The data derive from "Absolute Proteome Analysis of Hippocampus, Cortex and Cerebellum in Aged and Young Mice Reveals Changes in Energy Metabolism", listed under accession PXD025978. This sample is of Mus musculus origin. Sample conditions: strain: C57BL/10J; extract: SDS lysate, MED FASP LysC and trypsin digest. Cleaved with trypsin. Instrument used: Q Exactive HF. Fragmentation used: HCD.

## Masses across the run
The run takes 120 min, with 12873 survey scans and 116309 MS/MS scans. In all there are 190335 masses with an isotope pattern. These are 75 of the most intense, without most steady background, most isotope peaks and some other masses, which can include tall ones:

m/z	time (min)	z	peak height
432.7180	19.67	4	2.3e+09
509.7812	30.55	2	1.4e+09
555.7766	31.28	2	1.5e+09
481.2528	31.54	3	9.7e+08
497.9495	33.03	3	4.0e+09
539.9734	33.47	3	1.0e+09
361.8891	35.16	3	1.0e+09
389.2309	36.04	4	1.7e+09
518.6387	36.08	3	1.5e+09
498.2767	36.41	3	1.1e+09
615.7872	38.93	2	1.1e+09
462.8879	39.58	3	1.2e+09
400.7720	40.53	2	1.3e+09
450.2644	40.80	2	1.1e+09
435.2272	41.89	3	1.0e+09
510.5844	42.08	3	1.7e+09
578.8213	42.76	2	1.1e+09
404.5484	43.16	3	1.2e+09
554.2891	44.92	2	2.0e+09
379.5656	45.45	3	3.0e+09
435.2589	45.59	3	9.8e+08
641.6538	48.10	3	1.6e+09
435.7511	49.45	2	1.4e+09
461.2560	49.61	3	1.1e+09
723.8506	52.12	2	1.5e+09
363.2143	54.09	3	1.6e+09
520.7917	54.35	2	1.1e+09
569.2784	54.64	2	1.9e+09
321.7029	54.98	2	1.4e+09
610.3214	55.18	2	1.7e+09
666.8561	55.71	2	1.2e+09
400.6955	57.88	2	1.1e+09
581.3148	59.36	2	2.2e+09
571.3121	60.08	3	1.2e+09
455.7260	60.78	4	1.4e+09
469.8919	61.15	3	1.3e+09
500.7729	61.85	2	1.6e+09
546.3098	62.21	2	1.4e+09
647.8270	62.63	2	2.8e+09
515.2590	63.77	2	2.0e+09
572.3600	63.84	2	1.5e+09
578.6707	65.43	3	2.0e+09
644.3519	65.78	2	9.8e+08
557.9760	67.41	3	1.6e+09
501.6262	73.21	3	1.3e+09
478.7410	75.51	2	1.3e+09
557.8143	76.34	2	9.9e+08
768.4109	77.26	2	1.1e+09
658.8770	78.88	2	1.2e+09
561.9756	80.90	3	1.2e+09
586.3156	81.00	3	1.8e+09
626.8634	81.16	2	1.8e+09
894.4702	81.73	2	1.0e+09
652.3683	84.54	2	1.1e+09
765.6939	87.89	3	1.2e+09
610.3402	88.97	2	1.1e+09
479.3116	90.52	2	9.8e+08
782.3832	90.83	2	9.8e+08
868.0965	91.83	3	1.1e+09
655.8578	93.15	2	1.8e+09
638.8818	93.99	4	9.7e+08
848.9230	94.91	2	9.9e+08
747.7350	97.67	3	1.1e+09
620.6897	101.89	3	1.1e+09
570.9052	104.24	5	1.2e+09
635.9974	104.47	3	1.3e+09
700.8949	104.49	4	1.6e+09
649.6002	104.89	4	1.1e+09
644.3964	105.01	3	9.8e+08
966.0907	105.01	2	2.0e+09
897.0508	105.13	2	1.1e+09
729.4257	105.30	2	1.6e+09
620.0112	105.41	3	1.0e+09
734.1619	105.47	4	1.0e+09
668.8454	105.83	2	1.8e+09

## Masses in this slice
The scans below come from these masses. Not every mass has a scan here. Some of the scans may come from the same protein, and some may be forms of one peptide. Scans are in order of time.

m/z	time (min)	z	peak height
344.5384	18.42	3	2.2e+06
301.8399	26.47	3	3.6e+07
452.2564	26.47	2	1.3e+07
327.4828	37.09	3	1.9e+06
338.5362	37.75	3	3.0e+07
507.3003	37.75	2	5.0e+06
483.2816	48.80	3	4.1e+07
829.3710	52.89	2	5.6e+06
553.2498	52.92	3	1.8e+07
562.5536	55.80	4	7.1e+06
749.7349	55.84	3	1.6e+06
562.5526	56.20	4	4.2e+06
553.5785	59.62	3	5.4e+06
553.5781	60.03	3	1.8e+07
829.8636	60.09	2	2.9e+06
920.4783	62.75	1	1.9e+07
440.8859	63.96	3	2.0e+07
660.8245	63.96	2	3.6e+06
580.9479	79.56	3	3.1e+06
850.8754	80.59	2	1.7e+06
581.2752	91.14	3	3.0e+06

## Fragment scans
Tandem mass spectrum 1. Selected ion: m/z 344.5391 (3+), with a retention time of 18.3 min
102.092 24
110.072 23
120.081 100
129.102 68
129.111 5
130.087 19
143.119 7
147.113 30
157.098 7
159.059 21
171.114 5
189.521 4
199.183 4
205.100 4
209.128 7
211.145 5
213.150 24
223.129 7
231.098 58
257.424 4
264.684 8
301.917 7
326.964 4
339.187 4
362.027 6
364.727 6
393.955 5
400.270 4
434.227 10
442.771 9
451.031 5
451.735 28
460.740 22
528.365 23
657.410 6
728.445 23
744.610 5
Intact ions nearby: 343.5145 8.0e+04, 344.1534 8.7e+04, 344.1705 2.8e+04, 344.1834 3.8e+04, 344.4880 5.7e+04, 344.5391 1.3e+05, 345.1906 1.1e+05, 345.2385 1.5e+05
Interpretation: FGVAEPRKK
Estimated confidence: 99%
Competing matches: nothing close
Ion assignments: imm(F) (120.081), y1-H2O (129.102), y1-NH3 (130.087), y1 (147.113), b2 (205.100), y4^2+ (264.684), y6^2+ (364.727), y8^2+ (442.771), y4 (528.365), y5 (657.410), y6 (728.445)

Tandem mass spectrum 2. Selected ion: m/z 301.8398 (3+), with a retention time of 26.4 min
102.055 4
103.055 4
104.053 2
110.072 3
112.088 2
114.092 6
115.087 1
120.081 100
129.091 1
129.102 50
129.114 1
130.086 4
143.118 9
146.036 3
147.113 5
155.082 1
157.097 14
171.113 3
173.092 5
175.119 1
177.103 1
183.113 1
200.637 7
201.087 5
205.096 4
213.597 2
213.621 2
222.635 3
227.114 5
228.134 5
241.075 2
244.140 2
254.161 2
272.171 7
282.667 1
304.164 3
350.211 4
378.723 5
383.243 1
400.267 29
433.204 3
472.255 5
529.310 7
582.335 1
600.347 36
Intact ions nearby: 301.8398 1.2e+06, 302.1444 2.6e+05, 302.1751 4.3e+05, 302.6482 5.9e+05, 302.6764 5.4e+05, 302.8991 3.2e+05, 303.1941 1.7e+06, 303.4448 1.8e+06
Compared with scan 1, this peptide measures about 128.10 Da lighter. Shared peaks include scan 1's b2 and y1. Moved by the same mass, divided by the ion's charge: scan 1's y4 to 400.267 (y3 here), y4^2+ to 200.637 (y3^2+ here), y5 to 529.310 (y4 here), y6 to 600.347 (y5 here), y8^2+ to 378.723 (y7^2+ here).
Interpretation: FGVAEPRK
Estimated confidence: 99%
Competing matches: nothing close
Ion assignments: imm(E) (102.055), imm(R-NH3) (112.088), imm(F) (120.081), y1-H2O (129.102), imm(R) (129.114), y1-NH3 (130.086), internal-VA-CO (143.118), y1 (147.113), internal-GV (157.097), internal-VA (171.113), internal-AE-CO (173.092), a2 (177.103), y3^2+ (200.637), internal-AE (201.087), b2 (205.096), internal-GVA (228.134), internal-PR (254.161), b3 (304.164), y6^2+ (350.211), y7^2+ (378.723), y3-NH3 (383.243), y3 (400.267), y4 (529.310), y5-H2O (582.335), y5 (600.347)

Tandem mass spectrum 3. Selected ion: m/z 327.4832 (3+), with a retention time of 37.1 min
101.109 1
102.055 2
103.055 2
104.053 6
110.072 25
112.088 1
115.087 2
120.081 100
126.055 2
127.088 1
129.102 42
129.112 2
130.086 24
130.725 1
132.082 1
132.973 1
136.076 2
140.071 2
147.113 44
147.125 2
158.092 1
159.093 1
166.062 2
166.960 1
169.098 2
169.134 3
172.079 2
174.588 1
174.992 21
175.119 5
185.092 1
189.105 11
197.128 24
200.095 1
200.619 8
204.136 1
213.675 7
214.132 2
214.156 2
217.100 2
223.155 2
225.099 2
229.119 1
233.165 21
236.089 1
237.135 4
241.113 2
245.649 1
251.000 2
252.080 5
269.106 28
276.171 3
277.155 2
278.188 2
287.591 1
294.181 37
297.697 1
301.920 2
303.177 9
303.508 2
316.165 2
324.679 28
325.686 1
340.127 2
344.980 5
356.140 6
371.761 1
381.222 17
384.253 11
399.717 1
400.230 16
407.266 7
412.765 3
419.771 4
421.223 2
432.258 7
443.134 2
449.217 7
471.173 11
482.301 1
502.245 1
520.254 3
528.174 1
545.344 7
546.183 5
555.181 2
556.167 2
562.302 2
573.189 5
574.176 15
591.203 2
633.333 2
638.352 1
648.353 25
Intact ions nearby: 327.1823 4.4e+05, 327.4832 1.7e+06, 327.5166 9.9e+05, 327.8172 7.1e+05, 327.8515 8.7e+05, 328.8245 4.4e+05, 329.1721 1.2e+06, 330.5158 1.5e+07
Interpretation: MHSDCIFK
Estimated confidence: 99%
Competing matches: nothing close
Ion assignments: imm(K) (101.109), imm(M) (104.053), imm(H) (110.072), imm(F) (120.081), y1-H2O (129.102), y1-NH3 (130.086), y1 (147.113), internal-CI-CO (189.105), y3^2+ (204.136), internal-CI (217.100), internal-HS (225.099), b4^2+ (236.089), a2 (241.113), b2 (269.106), y2-H2O (276.171), y2-NH3 (277.155), b5^2+ (287.591), y2 (294.181), internal-HSD (340.127), b3 (356.140), y3 (407.266), internal-HSDC (443.134), a5 (546.183), b5-H2O (556.167), b5 (574.176)

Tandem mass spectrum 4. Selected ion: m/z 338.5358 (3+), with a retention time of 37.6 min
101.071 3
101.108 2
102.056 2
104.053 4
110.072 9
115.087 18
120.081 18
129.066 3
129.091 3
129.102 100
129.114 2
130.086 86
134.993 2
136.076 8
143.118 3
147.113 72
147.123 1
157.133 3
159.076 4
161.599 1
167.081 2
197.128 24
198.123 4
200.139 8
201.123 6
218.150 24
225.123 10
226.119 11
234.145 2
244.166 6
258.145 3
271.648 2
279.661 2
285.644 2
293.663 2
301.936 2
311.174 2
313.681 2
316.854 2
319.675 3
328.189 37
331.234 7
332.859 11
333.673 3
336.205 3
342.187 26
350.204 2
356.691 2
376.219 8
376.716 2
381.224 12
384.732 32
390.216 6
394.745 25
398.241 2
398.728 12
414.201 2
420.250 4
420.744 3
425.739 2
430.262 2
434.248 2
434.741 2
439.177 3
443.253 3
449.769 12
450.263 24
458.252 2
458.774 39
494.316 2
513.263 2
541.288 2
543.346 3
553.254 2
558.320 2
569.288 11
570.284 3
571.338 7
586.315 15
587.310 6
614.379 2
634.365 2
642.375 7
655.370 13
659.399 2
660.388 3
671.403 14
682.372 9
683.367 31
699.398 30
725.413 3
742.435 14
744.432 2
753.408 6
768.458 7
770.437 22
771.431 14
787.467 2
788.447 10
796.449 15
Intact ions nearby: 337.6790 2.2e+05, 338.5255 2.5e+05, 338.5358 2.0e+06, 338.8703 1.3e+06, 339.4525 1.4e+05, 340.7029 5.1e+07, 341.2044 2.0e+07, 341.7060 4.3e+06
Interpretation: PQMRGLLAK
Estimated confidence: 99%
Competing matches: nothing close
Ion assignments: imm(Q) (101.071), imm(K) (101.108), imm(M) (104.053), y1-H2O (129.102), imm(R) (129.114), y1-NH3 (130.086), y1 (147.113), a2 (198.123), y2-H2O (200.139), y2-NH3 (201.123), y2 (218.150), b2 (226.119), b5^2+ (285.644), y3 (331.234), precursor-NH3^3+ (332.859), b6-NH3^2+ (333.673), b6^2+ (342.187), b7-NH3^2+ (390.216), y7^2+ (394.745), b7^2+ (398.728), b8-NH3^2+ (425.739), b8^2+ (434.248), y8-NH3^2+ (450.263), internal-MRGL (458.252), y8^2+ (458.774), b4 (513.263), b5-NH3 (553.254), b5 (570.284), a6 (655.370), b6 (683.367), a7 (768.458), b7 (796.449)

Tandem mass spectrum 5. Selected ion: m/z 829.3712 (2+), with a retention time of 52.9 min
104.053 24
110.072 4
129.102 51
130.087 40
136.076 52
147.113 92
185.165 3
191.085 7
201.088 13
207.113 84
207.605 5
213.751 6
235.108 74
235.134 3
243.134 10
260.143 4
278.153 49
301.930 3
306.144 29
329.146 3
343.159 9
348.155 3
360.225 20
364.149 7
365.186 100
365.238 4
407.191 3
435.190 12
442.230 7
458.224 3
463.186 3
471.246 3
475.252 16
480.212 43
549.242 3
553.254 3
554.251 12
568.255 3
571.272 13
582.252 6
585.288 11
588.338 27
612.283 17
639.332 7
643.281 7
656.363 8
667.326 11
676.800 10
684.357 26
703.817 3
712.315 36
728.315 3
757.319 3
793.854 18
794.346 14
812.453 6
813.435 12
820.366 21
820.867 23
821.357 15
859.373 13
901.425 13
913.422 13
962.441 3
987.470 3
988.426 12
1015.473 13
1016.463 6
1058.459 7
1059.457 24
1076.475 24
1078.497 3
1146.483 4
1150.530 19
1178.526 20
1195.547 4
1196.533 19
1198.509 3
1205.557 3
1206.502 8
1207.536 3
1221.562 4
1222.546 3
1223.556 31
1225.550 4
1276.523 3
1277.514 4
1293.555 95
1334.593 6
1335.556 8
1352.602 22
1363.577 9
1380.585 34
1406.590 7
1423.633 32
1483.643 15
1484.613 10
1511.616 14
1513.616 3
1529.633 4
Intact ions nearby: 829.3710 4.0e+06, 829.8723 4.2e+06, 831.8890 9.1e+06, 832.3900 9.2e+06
Interpretation: AYAEFYRNYDSMK
Estimated confidence: 99%
Competing matches: nothing close
Ion assignments: imm(M) (104.053), y1-H2O (129.102), y1-NH3 (130.087), imm(Y) (136.076), y1 (147.113), internal-AE (201.088), a2 (207.113), b2 (235.108), y2-H2O (260.143), y2 (278.153), b3 (306.144), y3-NH3 (348.155), internal-YAE (364.149), y3 (365.186), a4 (407.191), b4 (435.190), y4-NH3 (463.186), y4 (480.212), internal-RNYD (549.242), b5 (582.252), y9^2+ (612.283), y5 (643.281), y10^2+ (676.800), y11-NH3^2+ (703.817), y11^2+ (712.315), y6 (757.319), y12^2+ (793.854), precursor-H2O^2+ (820.366), precursor-NH3^2+ (820.867), b7 (901.425), y7 (913.422), a8 (987.470), b8 (1015.473), y8-H2O (1058.459), y8-NH3 (1059.457), y8 (1076.475), a9 (1150.530), b9 (1178.526), y9-H2O (1205.557), y9 (1223.556), b10-NH3 (1276.523), b10 (1293.555), y10-H2O (1334.593), y10-NH3 (1335.556), y10 (1352.602), b11-NH3 (1363.577), b11 (1380.585), y11-NH3 (1406.590), y11 (1423.633), b12 (1511.616)

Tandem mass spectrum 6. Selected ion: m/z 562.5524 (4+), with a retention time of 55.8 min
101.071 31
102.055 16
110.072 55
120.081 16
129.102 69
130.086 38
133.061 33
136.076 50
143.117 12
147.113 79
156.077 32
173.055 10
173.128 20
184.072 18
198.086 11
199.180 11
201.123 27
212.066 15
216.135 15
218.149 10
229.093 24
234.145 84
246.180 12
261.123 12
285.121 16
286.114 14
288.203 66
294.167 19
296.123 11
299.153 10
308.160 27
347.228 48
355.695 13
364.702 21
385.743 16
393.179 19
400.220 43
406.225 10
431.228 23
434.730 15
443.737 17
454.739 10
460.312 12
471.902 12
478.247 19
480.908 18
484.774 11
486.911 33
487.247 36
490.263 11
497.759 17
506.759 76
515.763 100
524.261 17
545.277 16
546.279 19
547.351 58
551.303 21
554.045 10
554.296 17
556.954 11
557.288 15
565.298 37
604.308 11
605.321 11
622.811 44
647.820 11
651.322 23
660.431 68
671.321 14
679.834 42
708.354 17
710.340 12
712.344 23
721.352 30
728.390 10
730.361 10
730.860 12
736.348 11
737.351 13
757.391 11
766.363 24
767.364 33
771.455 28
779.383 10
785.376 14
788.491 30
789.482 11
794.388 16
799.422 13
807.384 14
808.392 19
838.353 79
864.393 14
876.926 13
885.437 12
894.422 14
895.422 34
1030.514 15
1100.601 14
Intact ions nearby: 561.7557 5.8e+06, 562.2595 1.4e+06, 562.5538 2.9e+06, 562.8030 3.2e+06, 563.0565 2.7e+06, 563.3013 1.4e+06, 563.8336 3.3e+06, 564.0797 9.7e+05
Interpretation: HRHPSLASSGVN(+0.98)GGTQLSILSK
Estimated confidence: 99%
Competing matches: nothing close
Ion assignments: imm(Q) (101.071), imm(H) (110.072), y1-H2O (129.102), y1-NH3 (130.086), y1 (147.113), internal-N(+0.98)G (173.055), internal-SL-CO (173.128), internal-SL (201.123), y2-H2O (216.135), y2 (234.145), b2 (294.167), b5-H2O^2+ (299.153), b5^2+ (308.160), y3 (347.228), b6-H2O^2+ (355.695), b6^2+ (364.702), y7-H2O^2+ (385.743), b7^2+ (400.220), b3 (431.228), b8-H2O^2+ (434.730), b8^2+ (443.737), y4 (460.312), b9-H2O^2+ (478.247), b9^2+ (487.247), b10-H2O^2+ (506.759), b10^2+ (515.763), y5 (547.351), b11^2+ (565.298), b12^2+ (622.811), b13^2+ (651.322), y6 (660.431), b14-NH3^2+ (671.321), b14^2+ (679.834), b15-H2O^2+ (721.352), b6 (728.390), b15^2+ (730.361), b15^2+ 13C (730.860), y7-NH3 (771.455), b16-H2O^2+ (785.376), y7 (788.491), b16^2+ (794.388), b18-H2O^2+ (885.437), b10 (1030.514), y11-H2O (1100.601)

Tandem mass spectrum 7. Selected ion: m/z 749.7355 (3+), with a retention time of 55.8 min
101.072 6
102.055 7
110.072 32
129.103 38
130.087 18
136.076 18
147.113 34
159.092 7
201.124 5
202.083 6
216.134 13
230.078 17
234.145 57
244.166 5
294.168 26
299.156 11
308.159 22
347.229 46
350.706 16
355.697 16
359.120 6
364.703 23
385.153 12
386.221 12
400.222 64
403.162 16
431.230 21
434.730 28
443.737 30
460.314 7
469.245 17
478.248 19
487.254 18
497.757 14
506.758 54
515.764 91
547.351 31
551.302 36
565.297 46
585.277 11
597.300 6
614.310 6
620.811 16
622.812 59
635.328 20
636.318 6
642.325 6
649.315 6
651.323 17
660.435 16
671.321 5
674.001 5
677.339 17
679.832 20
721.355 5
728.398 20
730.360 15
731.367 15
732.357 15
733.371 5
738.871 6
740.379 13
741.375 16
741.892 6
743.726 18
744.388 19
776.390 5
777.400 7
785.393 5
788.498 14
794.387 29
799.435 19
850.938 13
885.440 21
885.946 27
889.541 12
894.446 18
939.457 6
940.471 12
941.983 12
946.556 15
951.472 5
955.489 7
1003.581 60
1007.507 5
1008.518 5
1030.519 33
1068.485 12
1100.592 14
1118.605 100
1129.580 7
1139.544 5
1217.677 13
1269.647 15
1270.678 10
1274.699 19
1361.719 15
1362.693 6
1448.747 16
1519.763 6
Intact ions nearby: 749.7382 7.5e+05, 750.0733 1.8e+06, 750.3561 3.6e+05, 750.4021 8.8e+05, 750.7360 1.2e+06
Same neutral mass as scan 6, in a different charge state and at about the same time. Recurring here: scan 6's b16^2+, y1, y2, y3, y4, y5, y6 and y7.
Interpretation: HRHPSLASSGVN(+0.98)GGTQLSILSK
Estimated confidence: 99%
Competing matches: nothing close
Ion assignments: imm(Q) (101.072), imm(H) (110.072), y1-H2O (129.103), y1-NH3 (130.087), y1 (147.113), internal-SL (201.124), y2-H2O (216.134), internal-N(+0.98)GG (230.078), y2 (234.145), b2 (294.168), b5-H2O^2+ (299.156), b5^2+ (308.159), y3 (347.229), b6-H2O^2+ (355.697), b6^2+ (364.703), b7^2+ (400.222), b3 (431.230), b8-H2O^2+ (434.730), b8^2+ (443.737), y4 (460.314), b9-H2O^2+ (478.248), b9^2+ (487.254), b10-H2O^2+ (506.758), b10^2+ (515.764), y5 (547.351), y11-NH3^2+ (551.302), b11^2+ (565.297), b5-H2O (597.300), b12^2+ (622.812), b13-H2O^2+ (642.325), b13^2+ (651.323), y6 (660.435), b14-NH3^2+ (671.321), b14^2+ (679.832), b15-H2O^2+ (721.355), b6 (728.398), b15^2+ (730.360), precursor-H2O^3+ (743.726), b16-H2O^2+ (785.393), y7 (788.498), b16^2+ (794.387), b7 (799.435), b17^2+ (850.938), b18-H2O^2+ (885.440), b18-H2O^2+ 13C (885.946), y8 (889.541), b18^2+ (894.446), b19-H2O^2+ (941.983), y9 (946.556), b9-H2O (955.489), y10 (1003.581), b10 (1030.519), y11-H2O (1100.592), y11 (1118.605), b11 (1129.580), y12 (1217.677), y13 (1274.699), y14 (1361.719), y15 (1448.747)

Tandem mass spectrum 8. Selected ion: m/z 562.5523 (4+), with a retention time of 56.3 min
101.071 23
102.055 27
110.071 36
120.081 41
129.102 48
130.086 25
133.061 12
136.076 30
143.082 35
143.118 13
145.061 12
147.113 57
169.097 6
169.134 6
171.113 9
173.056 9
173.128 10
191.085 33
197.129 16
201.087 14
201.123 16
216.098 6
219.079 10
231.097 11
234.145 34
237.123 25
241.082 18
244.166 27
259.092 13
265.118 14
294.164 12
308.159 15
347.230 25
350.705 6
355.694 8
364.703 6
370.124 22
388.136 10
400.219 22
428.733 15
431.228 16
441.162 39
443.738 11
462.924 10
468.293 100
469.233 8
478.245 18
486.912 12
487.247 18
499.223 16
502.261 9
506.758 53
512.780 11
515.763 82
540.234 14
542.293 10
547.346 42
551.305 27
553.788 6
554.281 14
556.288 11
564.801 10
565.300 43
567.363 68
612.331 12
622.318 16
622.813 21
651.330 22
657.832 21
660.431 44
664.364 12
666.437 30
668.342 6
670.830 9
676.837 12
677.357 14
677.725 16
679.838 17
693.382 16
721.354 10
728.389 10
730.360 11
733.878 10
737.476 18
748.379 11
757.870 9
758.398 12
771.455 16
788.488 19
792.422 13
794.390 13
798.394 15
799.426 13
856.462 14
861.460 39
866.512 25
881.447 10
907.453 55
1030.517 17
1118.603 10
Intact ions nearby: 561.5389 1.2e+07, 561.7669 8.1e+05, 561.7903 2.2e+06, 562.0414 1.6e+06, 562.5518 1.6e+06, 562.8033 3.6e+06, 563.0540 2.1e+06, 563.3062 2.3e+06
Same precursor as scan 6. The peaks in common include that scan's b15^2+, b16^2+, y1, y2, y3, y5, y6 and y7.
Interpretation: HRHPSLASSGVN(+0.98)GGTQLSILSK
Estimated confidence: 95%
Competing matches: nothing close
Ion assignments: imm(Q) (101.071), imm(H) (110.071), y1-H2O (129.102), y1-NH3 (130.086), y1 (147.113), internal-GGT (216.098), y2 (234.145), b2 (294.164), b5^2+ (308.159), y3 (347.230), b6-H2O^2+ (355.694), b6^2+ (364.703), b7^2+ (400.219), b3 (431.228), b8^2+ (443.738), b9-H2O^2+ (478.245), b9^2+ (487.247), b10-H2O^2+ (506.758), b10^2+ (515.763), y5 (547.346), b11-H2O^2+ (556.288), b11^2+ (565.300), b12^2+ (622.813), b13^2+ (651.330), y6 (660.431), b14-H2O^2+ (670.830), b14^2+ (679.838), b15-H2O^2+ (721.354), b6 (728.389), b15^2+ (730.360), y7-NH3 (771.455), y7 (788.488), b16^2+ (794.390), b7 (799.426), b10 (1030.517), y11 (1118.603)

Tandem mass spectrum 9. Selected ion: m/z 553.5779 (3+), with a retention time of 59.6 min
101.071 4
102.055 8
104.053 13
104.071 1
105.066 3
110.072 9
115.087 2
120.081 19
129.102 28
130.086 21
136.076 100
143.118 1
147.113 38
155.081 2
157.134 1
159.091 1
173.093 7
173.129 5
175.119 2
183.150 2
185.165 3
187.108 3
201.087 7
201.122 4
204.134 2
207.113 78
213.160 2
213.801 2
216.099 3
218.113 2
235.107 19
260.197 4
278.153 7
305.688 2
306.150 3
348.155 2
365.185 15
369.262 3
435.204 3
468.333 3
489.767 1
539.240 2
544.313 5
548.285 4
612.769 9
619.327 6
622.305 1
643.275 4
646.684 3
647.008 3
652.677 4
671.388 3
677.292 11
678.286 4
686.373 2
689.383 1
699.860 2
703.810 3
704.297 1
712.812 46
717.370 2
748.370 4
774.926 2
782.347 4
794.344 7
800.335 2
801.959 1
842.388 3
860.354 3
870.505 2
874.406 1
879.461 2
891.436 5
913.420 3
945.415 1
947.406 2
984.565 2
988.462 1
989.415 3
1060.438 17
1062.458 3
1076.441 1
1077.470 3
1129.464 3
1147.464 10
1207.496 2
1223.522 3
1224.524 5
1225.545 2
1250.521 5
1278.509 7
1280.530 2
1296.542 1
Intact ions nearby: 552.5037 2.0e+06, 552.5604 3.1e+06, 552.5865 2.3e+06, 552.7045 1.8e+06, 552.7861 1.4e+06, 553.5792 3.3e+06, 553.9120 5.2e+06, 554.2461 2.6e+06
Relative to scan 5, this peptide measures about 0.98 Da heavier. Recurring here: scan 5's b2, y1, y2, y3 and y5. Shifted by that mass, divided by the ion's charge: that scan's y8 to 1077.470, y9 to 1224.524, y9^2+ to 612.769, y10^2+ to 677.292, y11^2+ to 712.812.
Interpretation: AYAEFYRN(+0.98)YDSMK
Estimated confidence: 85%
Competing matches: none of these (15%)
Ion assignments: imm(E) (102.055), imm(M) (104.053), imm(F) (120.081), y1-H2O (129.102), y1-NH3 (130.086), imm(Y) (136.076), y1 (147.113), internal-AE-CO (173.093), internal-AE (201.087), a2 (207.113), b2 (235.107), y2 (278.153), y3-NH3 (348.155), y3 (365.185), y8^2+ (539.240), y9^2+ (612.769), y5 (643.275), y10^2+ (677.292), y11-H2O^2+ (703.810), y11-NH3^2+ (704.297), y11^2+ (712.812), y12^2+ (794.344), y8-NH3 (1060.438), y8 (1077.470), y9-NH3 (1207.496), y9 (1224.524)

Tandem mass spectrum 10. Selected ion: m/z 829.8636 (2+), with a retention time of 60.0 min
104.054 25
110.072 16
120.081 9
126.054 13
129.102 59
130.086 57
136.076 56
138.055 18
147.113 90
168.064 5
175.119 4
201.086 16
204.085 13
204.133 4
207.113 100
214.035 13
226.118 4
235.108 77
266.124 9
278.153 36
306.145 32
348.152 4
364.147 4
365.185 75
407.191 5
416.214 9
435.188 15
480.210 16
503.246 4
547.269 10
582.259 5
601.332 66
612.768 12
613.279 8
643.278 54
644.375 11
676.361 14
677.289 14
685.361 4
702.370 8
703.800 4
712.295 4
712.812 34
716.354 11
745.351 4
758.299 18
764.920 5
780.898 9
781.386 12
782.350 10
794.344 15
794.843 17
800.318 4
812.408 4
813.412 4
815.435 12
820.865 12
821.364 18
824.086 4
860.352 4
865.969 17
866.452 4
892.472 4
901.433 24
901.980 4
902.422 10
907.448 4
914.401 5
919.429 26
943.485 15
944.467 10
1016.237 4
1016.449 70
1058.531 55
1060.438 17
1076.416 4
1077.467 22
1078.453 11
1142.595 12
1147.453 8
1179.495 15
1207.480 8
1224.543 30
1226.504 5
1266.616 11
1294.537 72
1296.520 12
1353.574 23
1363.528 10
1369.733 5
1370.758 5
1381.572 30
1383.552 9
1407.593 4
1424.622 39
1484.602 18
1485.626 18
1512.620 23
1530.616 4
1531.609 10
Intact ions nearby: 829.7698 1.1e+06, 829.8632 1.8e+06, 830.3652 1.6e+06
Same neutral mass as scan 9, in a different charge state and at about the same time. Recurring here: that scan's y3, y5, y8, y9, y9^2+, y10^2+, y11^2+ and y12^2+.
Interpretation: AYAEFYRN(+0.98)YDSMK
Estimated confidence: 99%
Competing matches: nothing close
Ion assignments: imm(M) (104.054), imm(F) (120.081), y1-H2O (129.102), y1-NH3 (130.086), imm(Y) (136.076), y1 (147.113), internal-AE (201.086), a2 (207.113), b2 (235.108), y2 (278.153), b3 (306.145), y3 (365.185), a4 (407.191), b4 (435.188), y4 (480.210), b5 (582.259), y9^2+ (612.768), y5 (643.278), y10^2+ (677.289), y11-H2O^2+ (703.800), y11^2+ (712.812), y6 (758.299), y12^2+ (794.344), y12^2+ 13C (794.843), precursor-H2O^2+ (820.865), precursor-H2O^2+ 13C (821.364), b7 (901.433), y7 (914.401), b8 (1016.449), y8-NH3 (1060.438), y8 (1077.467), b9 (1179.495), y9 (1224.543), b10 (1294.537), y10 (1353.574), b11 (1381.572), y11-NH3 (1407.593), y11 (1424.622), b12 (1512.620)

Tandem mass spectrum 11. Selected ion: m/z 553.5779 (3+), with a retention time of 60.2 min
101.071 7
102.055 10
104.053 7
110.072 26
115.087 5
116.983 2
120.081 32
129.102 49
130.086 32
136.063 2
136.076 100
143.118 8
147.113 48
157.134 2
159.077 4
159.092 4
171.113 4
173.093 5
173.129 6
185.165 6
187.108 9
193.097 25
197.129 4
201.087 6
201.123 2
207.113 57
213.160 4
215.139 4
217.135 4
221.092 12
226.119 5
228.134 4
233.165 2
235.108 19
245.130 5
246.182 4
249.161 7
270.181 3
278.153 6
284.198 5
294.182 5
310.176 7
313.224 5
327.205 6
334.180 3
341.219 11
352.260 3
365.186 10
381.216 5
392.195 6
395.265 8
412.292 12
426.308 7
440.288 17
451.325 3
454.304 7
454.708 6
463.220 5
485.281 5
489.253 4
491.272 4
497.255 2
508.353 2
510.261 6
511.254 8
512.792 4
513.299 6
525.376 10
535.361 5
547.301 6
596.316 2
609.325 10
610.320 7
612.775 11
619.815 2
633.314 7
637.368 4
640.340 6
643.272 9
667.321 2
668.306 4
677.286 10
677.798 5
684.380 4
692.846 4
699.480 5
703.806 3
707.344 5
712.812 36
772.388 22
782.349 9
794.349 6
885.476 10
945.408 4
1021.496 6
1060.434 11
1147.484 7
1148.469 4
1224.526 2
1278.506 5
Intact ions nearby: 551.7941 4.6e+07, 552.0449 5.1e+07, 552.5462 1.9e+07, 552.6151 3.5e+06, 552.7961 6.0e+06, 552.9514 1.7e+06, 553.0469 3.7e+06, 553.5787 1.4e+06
Same precursor as scan 9. Shared peaks include scan 9's y2, y3, y5, y9, y9^2+, y10^2+, y11^2+ and y12^2+.
Interpretation: AYAEFYRN(+0.98)YDSMK
Estimated confidence: 95%
Competing matches: nothing close
Ion assignments: imm(E) (102.055), imm(M) (104.053), imm(F) (120.081), y1-H2O (129.102), y1-NH3 (130.086), imm(Y) (136.076), y1 (147.113), internal-AE-CO (173.093), internal-AE (201.087), a2 (207.113), b2 (235.108), y2 (278.153), y3 (365.186), y9^2+ (612.775), y5 (643.272), y10^2+ (677.286), y11-H2O^2+ (703.806), y11^2+ (712.812), y12^2+ (794.349), y8-NH3 (1060.434), y9 (1224.526)

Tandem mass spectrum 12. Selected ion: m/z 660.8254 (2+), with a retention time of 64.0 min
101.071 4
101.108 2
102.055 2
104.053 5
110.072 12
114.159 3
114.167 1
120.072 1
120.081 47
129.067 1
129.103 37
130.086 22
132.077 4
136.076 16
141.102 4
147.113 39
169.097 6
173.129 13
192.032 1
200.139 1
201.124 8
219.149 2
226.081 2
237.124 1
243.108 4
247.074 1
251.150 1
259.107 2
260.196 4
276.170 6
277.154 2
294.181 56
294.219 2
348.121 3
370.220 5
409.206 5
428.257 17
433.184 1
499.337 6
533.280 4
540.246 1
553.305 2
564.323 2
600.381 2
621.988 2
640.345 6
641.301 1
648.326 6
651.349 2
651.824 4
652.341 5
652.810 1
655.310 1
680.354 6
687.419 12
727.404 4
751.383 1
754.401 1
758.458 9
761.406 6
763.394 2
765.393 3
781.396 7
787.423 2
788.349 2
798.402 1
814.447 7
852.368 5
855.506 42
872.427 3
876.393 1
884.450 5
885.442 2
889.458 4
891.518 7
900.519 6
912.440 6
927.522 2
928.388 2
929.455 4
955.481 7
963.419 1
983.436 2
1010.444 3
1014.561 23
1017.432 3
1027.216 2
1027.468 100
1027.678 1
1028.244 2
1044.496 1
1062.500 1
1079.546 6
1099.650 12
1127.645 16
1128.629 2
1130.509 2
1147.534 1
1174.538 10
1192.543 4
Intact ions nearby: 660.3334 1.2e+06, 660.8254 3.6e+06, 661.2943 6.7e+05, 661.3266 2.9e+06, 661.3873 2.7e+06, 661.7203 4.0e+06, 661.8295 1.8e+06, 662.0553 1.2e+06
Interpretation: VNRYFTMDFK
Estimated confidence: 99%
Competing matches: nothing close
Ion assignments: imm(K) (101.108), imm(M) (104.053), imm(F) (120.081), y1-H2O (129.103), y1-NH3 (130.086), imm(Y) (136.076), y1 (147.113), internal-MD (247.074), y2-H2O (276.170), y2-NH3 (277.154), y2 (294.181), internal-TMD (348.121), b3 (370.220), y3 (409.206), b4 (533.280), y4 (540.246), y5 (641.301), precursor-H2O^2+ (651.824), b5 (680.354), b6-H2O (763.394), b6 (781.396), a7 (884.450), b7 (912.440), b8-NH3 (1010.444), b8 (1027.468), b9 (1174.538)
Likely interfering peptide: TVSERITLNLPASTPVRK (3+), giving b2 (201.124), y4 (499.337), y5 (600.381), y6 (687.419), y8 (855.506), b8 (900.519), b9 (1014.561), b10 (1127.645)

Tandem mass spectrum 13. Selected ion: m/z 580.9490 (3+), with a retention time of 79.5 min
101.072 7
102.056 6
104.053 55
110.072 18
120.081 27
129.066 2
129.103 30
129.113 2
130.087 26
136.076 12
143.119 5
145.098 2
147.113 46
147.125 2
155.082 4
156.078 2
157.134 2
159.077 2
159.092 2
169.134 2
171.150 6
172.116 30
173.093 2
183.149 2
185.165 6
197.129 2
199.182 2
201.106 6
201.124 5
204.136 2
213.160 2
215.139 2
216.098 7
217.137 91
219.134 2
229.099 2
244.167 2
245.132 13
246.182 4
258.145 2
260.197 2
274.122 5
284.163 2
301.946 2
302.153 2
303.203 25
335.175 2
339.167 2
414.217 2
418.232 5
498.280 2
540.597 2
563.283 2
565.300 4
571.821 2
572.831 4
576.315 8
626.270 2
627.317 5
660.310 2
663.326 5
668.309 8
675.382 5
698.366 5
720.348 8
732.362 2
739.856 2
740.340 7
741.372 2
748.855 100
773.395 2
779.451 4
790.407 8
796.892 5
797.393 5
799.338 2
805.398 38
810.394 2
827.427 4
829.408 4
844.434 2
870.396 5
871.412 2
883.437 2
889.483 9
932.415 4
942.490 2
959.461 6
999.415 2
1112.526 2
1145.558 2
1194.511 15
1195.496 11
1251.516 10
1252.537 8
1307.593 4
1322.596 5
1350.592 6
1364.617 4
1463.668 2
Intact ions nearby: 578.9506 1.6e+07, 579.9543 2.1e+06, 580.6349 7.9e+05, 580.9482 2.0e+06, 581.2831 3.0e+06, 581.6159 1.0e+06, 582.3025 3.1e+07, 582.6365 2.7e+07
Interpretation: MLGNGRLEAMCFDGVK
Estimated confidence: 99%
Competing matches: nothing close
Ion assignments: imm(E) (102.056), imm(M) (104.053), imm(F) (120.081), y1-H2O (129.103), imm(R) (129.113), y1-NH3 (130.087), y1 (147.113), y4-NH3^2+ (201.106), a2 (217.137), b2 (245.132), y2 (246.182), b3 (302.153), y3 (303.203), y4 (418.232), y5 (565.300), y12^2+ (663.326), y6 (668.309), y13^2+ (720.348), y14-H2O^2+ (739.856), y14-NH3^2+ (740.340), y14^2+ (748.855), y15-NH3^2+ (796.892), y15-NH3^2+ 13C (797.393), y7 (799.338), y15^2+ (805.398), y8 (870.396), b9 (942.490), y9 (999.415), y10 (1112.526)

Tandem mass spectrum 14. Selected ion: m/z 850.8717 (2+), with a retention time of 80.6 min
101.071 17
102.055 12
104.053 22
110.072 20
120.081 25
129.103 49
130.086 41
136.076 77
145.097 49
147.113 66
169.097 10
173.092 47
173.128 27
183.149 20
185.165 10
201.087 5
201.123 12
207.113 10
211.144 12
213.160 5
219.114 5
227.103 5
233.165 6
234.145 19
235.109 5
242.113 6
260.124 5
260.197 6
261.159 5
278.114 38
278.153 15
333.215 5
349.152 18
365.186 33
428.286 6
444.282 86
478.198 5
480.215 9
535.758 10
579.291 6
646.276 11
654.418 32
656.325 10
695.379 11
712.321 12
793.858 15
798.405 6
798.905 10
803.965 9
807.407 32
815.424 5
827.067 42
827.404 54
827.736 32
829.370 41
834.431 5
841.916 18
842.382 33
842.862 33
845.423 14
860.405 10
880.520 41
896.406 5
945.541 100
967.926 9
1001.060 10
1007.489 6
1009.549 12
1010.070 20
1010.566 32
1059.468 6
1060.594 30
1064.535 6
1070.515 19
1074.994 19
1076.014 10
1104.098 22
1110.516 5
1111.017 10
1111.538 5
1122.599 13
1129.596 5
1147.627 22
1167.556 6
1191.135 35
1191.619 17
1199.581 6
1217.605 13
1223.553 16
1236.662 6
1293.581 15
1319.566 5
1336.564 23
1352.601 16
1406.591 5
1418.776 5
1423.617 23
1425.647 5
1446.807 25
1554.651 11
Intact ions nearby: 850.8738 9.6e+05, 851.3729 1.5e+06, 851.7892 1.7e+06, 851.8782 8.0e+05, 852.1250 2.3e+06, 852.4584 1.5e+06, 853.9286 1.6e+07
Against scan 5, this peptide measures about 43.00 Da heavier. The peaks in common include that scan's y1, y2, y3, y4, y9, y10, y11^2+ and y12^2+. Moved by the same mass: that scan's b2 to 278.114, b3 to 349.152, b4 to 478.198, b10 to 1336.564, b12 to 1554.651.
Interpretation: (+43.01)-AYAEFYRNYDSMK
Estimated confidence: 85%
Competing matches: none of these (15%)
Ion assignments: imm(E) (102.055), imm(M) (104.053), imm(F) (120.081), y1-H2O (129.103), y1-NH3 (130.086), imm(Y) (136.076), y1 (147.113), b2 (278.114), y2 (278.153), b3 (349.152), y3 (365.186), b4 (478.198), y4 (480.215), y11^2+ (712.321), y12^2+ (793.858), y7-NH3 (896.406), y8-NH3 (1059.468), y9 (1223.553), b10 (1336.564), y10 (1352.601), b12 (1554.651)

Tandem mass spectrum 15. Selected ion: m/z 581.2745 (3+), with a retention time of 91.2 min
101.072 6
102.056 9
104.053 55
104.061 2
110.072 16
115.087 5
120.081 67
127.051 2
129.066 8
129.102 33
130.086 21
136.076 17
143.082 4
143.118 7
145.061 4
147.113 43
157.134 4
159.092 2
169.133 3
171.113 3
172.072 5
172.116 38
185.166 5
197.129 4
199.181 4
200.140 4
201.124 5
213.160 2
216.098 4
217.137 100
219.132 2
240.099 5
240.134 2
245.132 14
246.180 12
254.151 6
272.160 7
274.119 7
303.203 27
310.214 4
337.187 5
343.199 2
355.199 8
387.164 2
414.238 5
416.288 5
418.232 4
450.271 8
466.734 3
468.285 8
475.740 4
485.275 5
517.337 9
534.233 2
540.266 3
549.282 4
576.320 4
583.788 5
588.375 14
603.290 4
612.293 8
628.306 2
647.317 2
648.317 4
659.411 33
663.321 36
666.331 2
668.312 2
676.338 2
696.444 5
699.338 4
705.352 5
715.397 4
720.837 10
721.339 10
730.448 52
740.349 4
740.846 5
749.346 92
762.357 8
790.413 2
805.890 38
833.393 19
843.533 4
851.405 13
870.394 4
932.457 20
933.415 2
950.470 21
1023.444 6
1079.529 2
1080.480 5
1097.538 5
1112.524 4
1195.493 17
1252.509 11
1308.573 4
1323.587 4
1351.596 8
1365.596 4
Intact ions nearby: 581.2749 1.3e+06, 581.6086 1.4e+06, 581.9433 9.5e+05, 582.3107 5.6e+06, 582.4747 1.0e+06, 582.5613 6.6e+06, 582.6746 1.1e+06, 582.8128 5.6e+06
Relative to scan 13, the neutral mass is about 0.98 Da heavier. The peaks in common include that scan's y1, y2, y3, y4, y6, y8, y10 and y12^2+. Moved by the same mass, divided by the ion's charge: scan 13's y13^2+ to 720.837, y14^2+ to 749.346, y15^2+ to 805.890.
Interpretation: MLGN(+0.98)GRLEAMCFDGVK
Estimated confidence: 99%
Competing matches: nothing close
Ion assignments: imm(E) (102.056), imm(M) (104.053), imm(F) (120.081), y1-H2O (129.102), y1-NH3 (130.086), internal-LG-CO (143.118), y1 (147.113), internal-LG (171.113), a2 (217.137), b2 (245.132), y2 (246.180), y3 (303.203), y4 (418.232), b6-H2O (612.293), y12^2+ (663.321), y6 (668.312), y13^2+ (720.837), y13^2+ 13C (721.339), y14-H2O^2+ (740.349), y14-NH3^2+ (740.846), y14^2+ (749.346), y15^2+ (805.890), y8 (870.394), y10 (1112.524)

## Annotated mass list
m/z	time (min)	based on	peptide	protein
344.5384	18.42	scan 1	FGVAEPRKK	Cox6c
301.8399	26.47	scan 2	FGVAEPRK	Cox6c
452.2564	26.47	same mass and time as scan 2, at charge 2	FGVAEPRK	Cox6c
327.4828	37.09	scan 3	MHSDCIFK	Adcyap1r1
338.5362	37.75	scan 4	PQMRGLLAK	Cox6c
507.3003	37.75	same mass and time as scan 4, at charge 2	PQMRGLLAK	Cox6c
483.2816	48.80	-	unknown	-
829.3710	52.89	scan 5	AYAEFYRNYDSMK	Cox6c
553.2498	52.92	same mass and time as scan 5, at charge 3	AYAEFYRNYDSMK	Cox6c
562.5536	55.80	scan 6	HRHPSLASSGVN(+0.98)GGTQLSILSK	Adcyap1r1
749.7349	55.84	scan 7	HRHPSLASSGVN(+0.98)GGTQLSILSK	Adcyap1r1
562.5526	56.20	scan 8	HRHPSLASSGVN(+0.98)GGTQLSILSK	Adcyap1r1
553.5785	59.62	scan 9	AYAEFYRN(+0.98)YDSMK	Cox6c
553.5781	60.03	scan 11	AYAEFYRN(+0.98)YDSMK	Cox6c
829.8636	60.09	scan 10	AYAEFYRN(+0.98)YDSMK	Cox6c
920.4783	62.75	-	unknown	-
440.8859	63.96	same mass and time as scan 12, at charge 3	VNRYFTMDFK	Adcyap1r1
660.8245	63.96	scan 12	VNRYFTMDFK	Adcyap1r1
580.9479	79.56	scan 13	MLGNGRLEAMCFDGVK	Eif1ax
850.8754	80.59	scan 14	(+43.01)-AYAEFYRNYDSMK	Cox6c
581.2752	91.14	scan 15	MLGN(+0.98)GRLEAMCFDGVK	Eif1ax

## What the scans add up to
- Scans 1, 2, 4, 5, 9, 10, 11 and 14: 4 peptides of Cytochrome c oxidase subunit 6C (Cox6c, Q9CPQ1). These scans cover residues 10-18 and 40-61 of its 76 residues.
- Scans 3, 6, 7, 8 and 12: 3 peptides of Pituitary adenylate cyclase-activating polypeptide type I receptor (Adcyap1r1, P70205). These scans cover residues 21-28 and 448-479 of its 496 residues.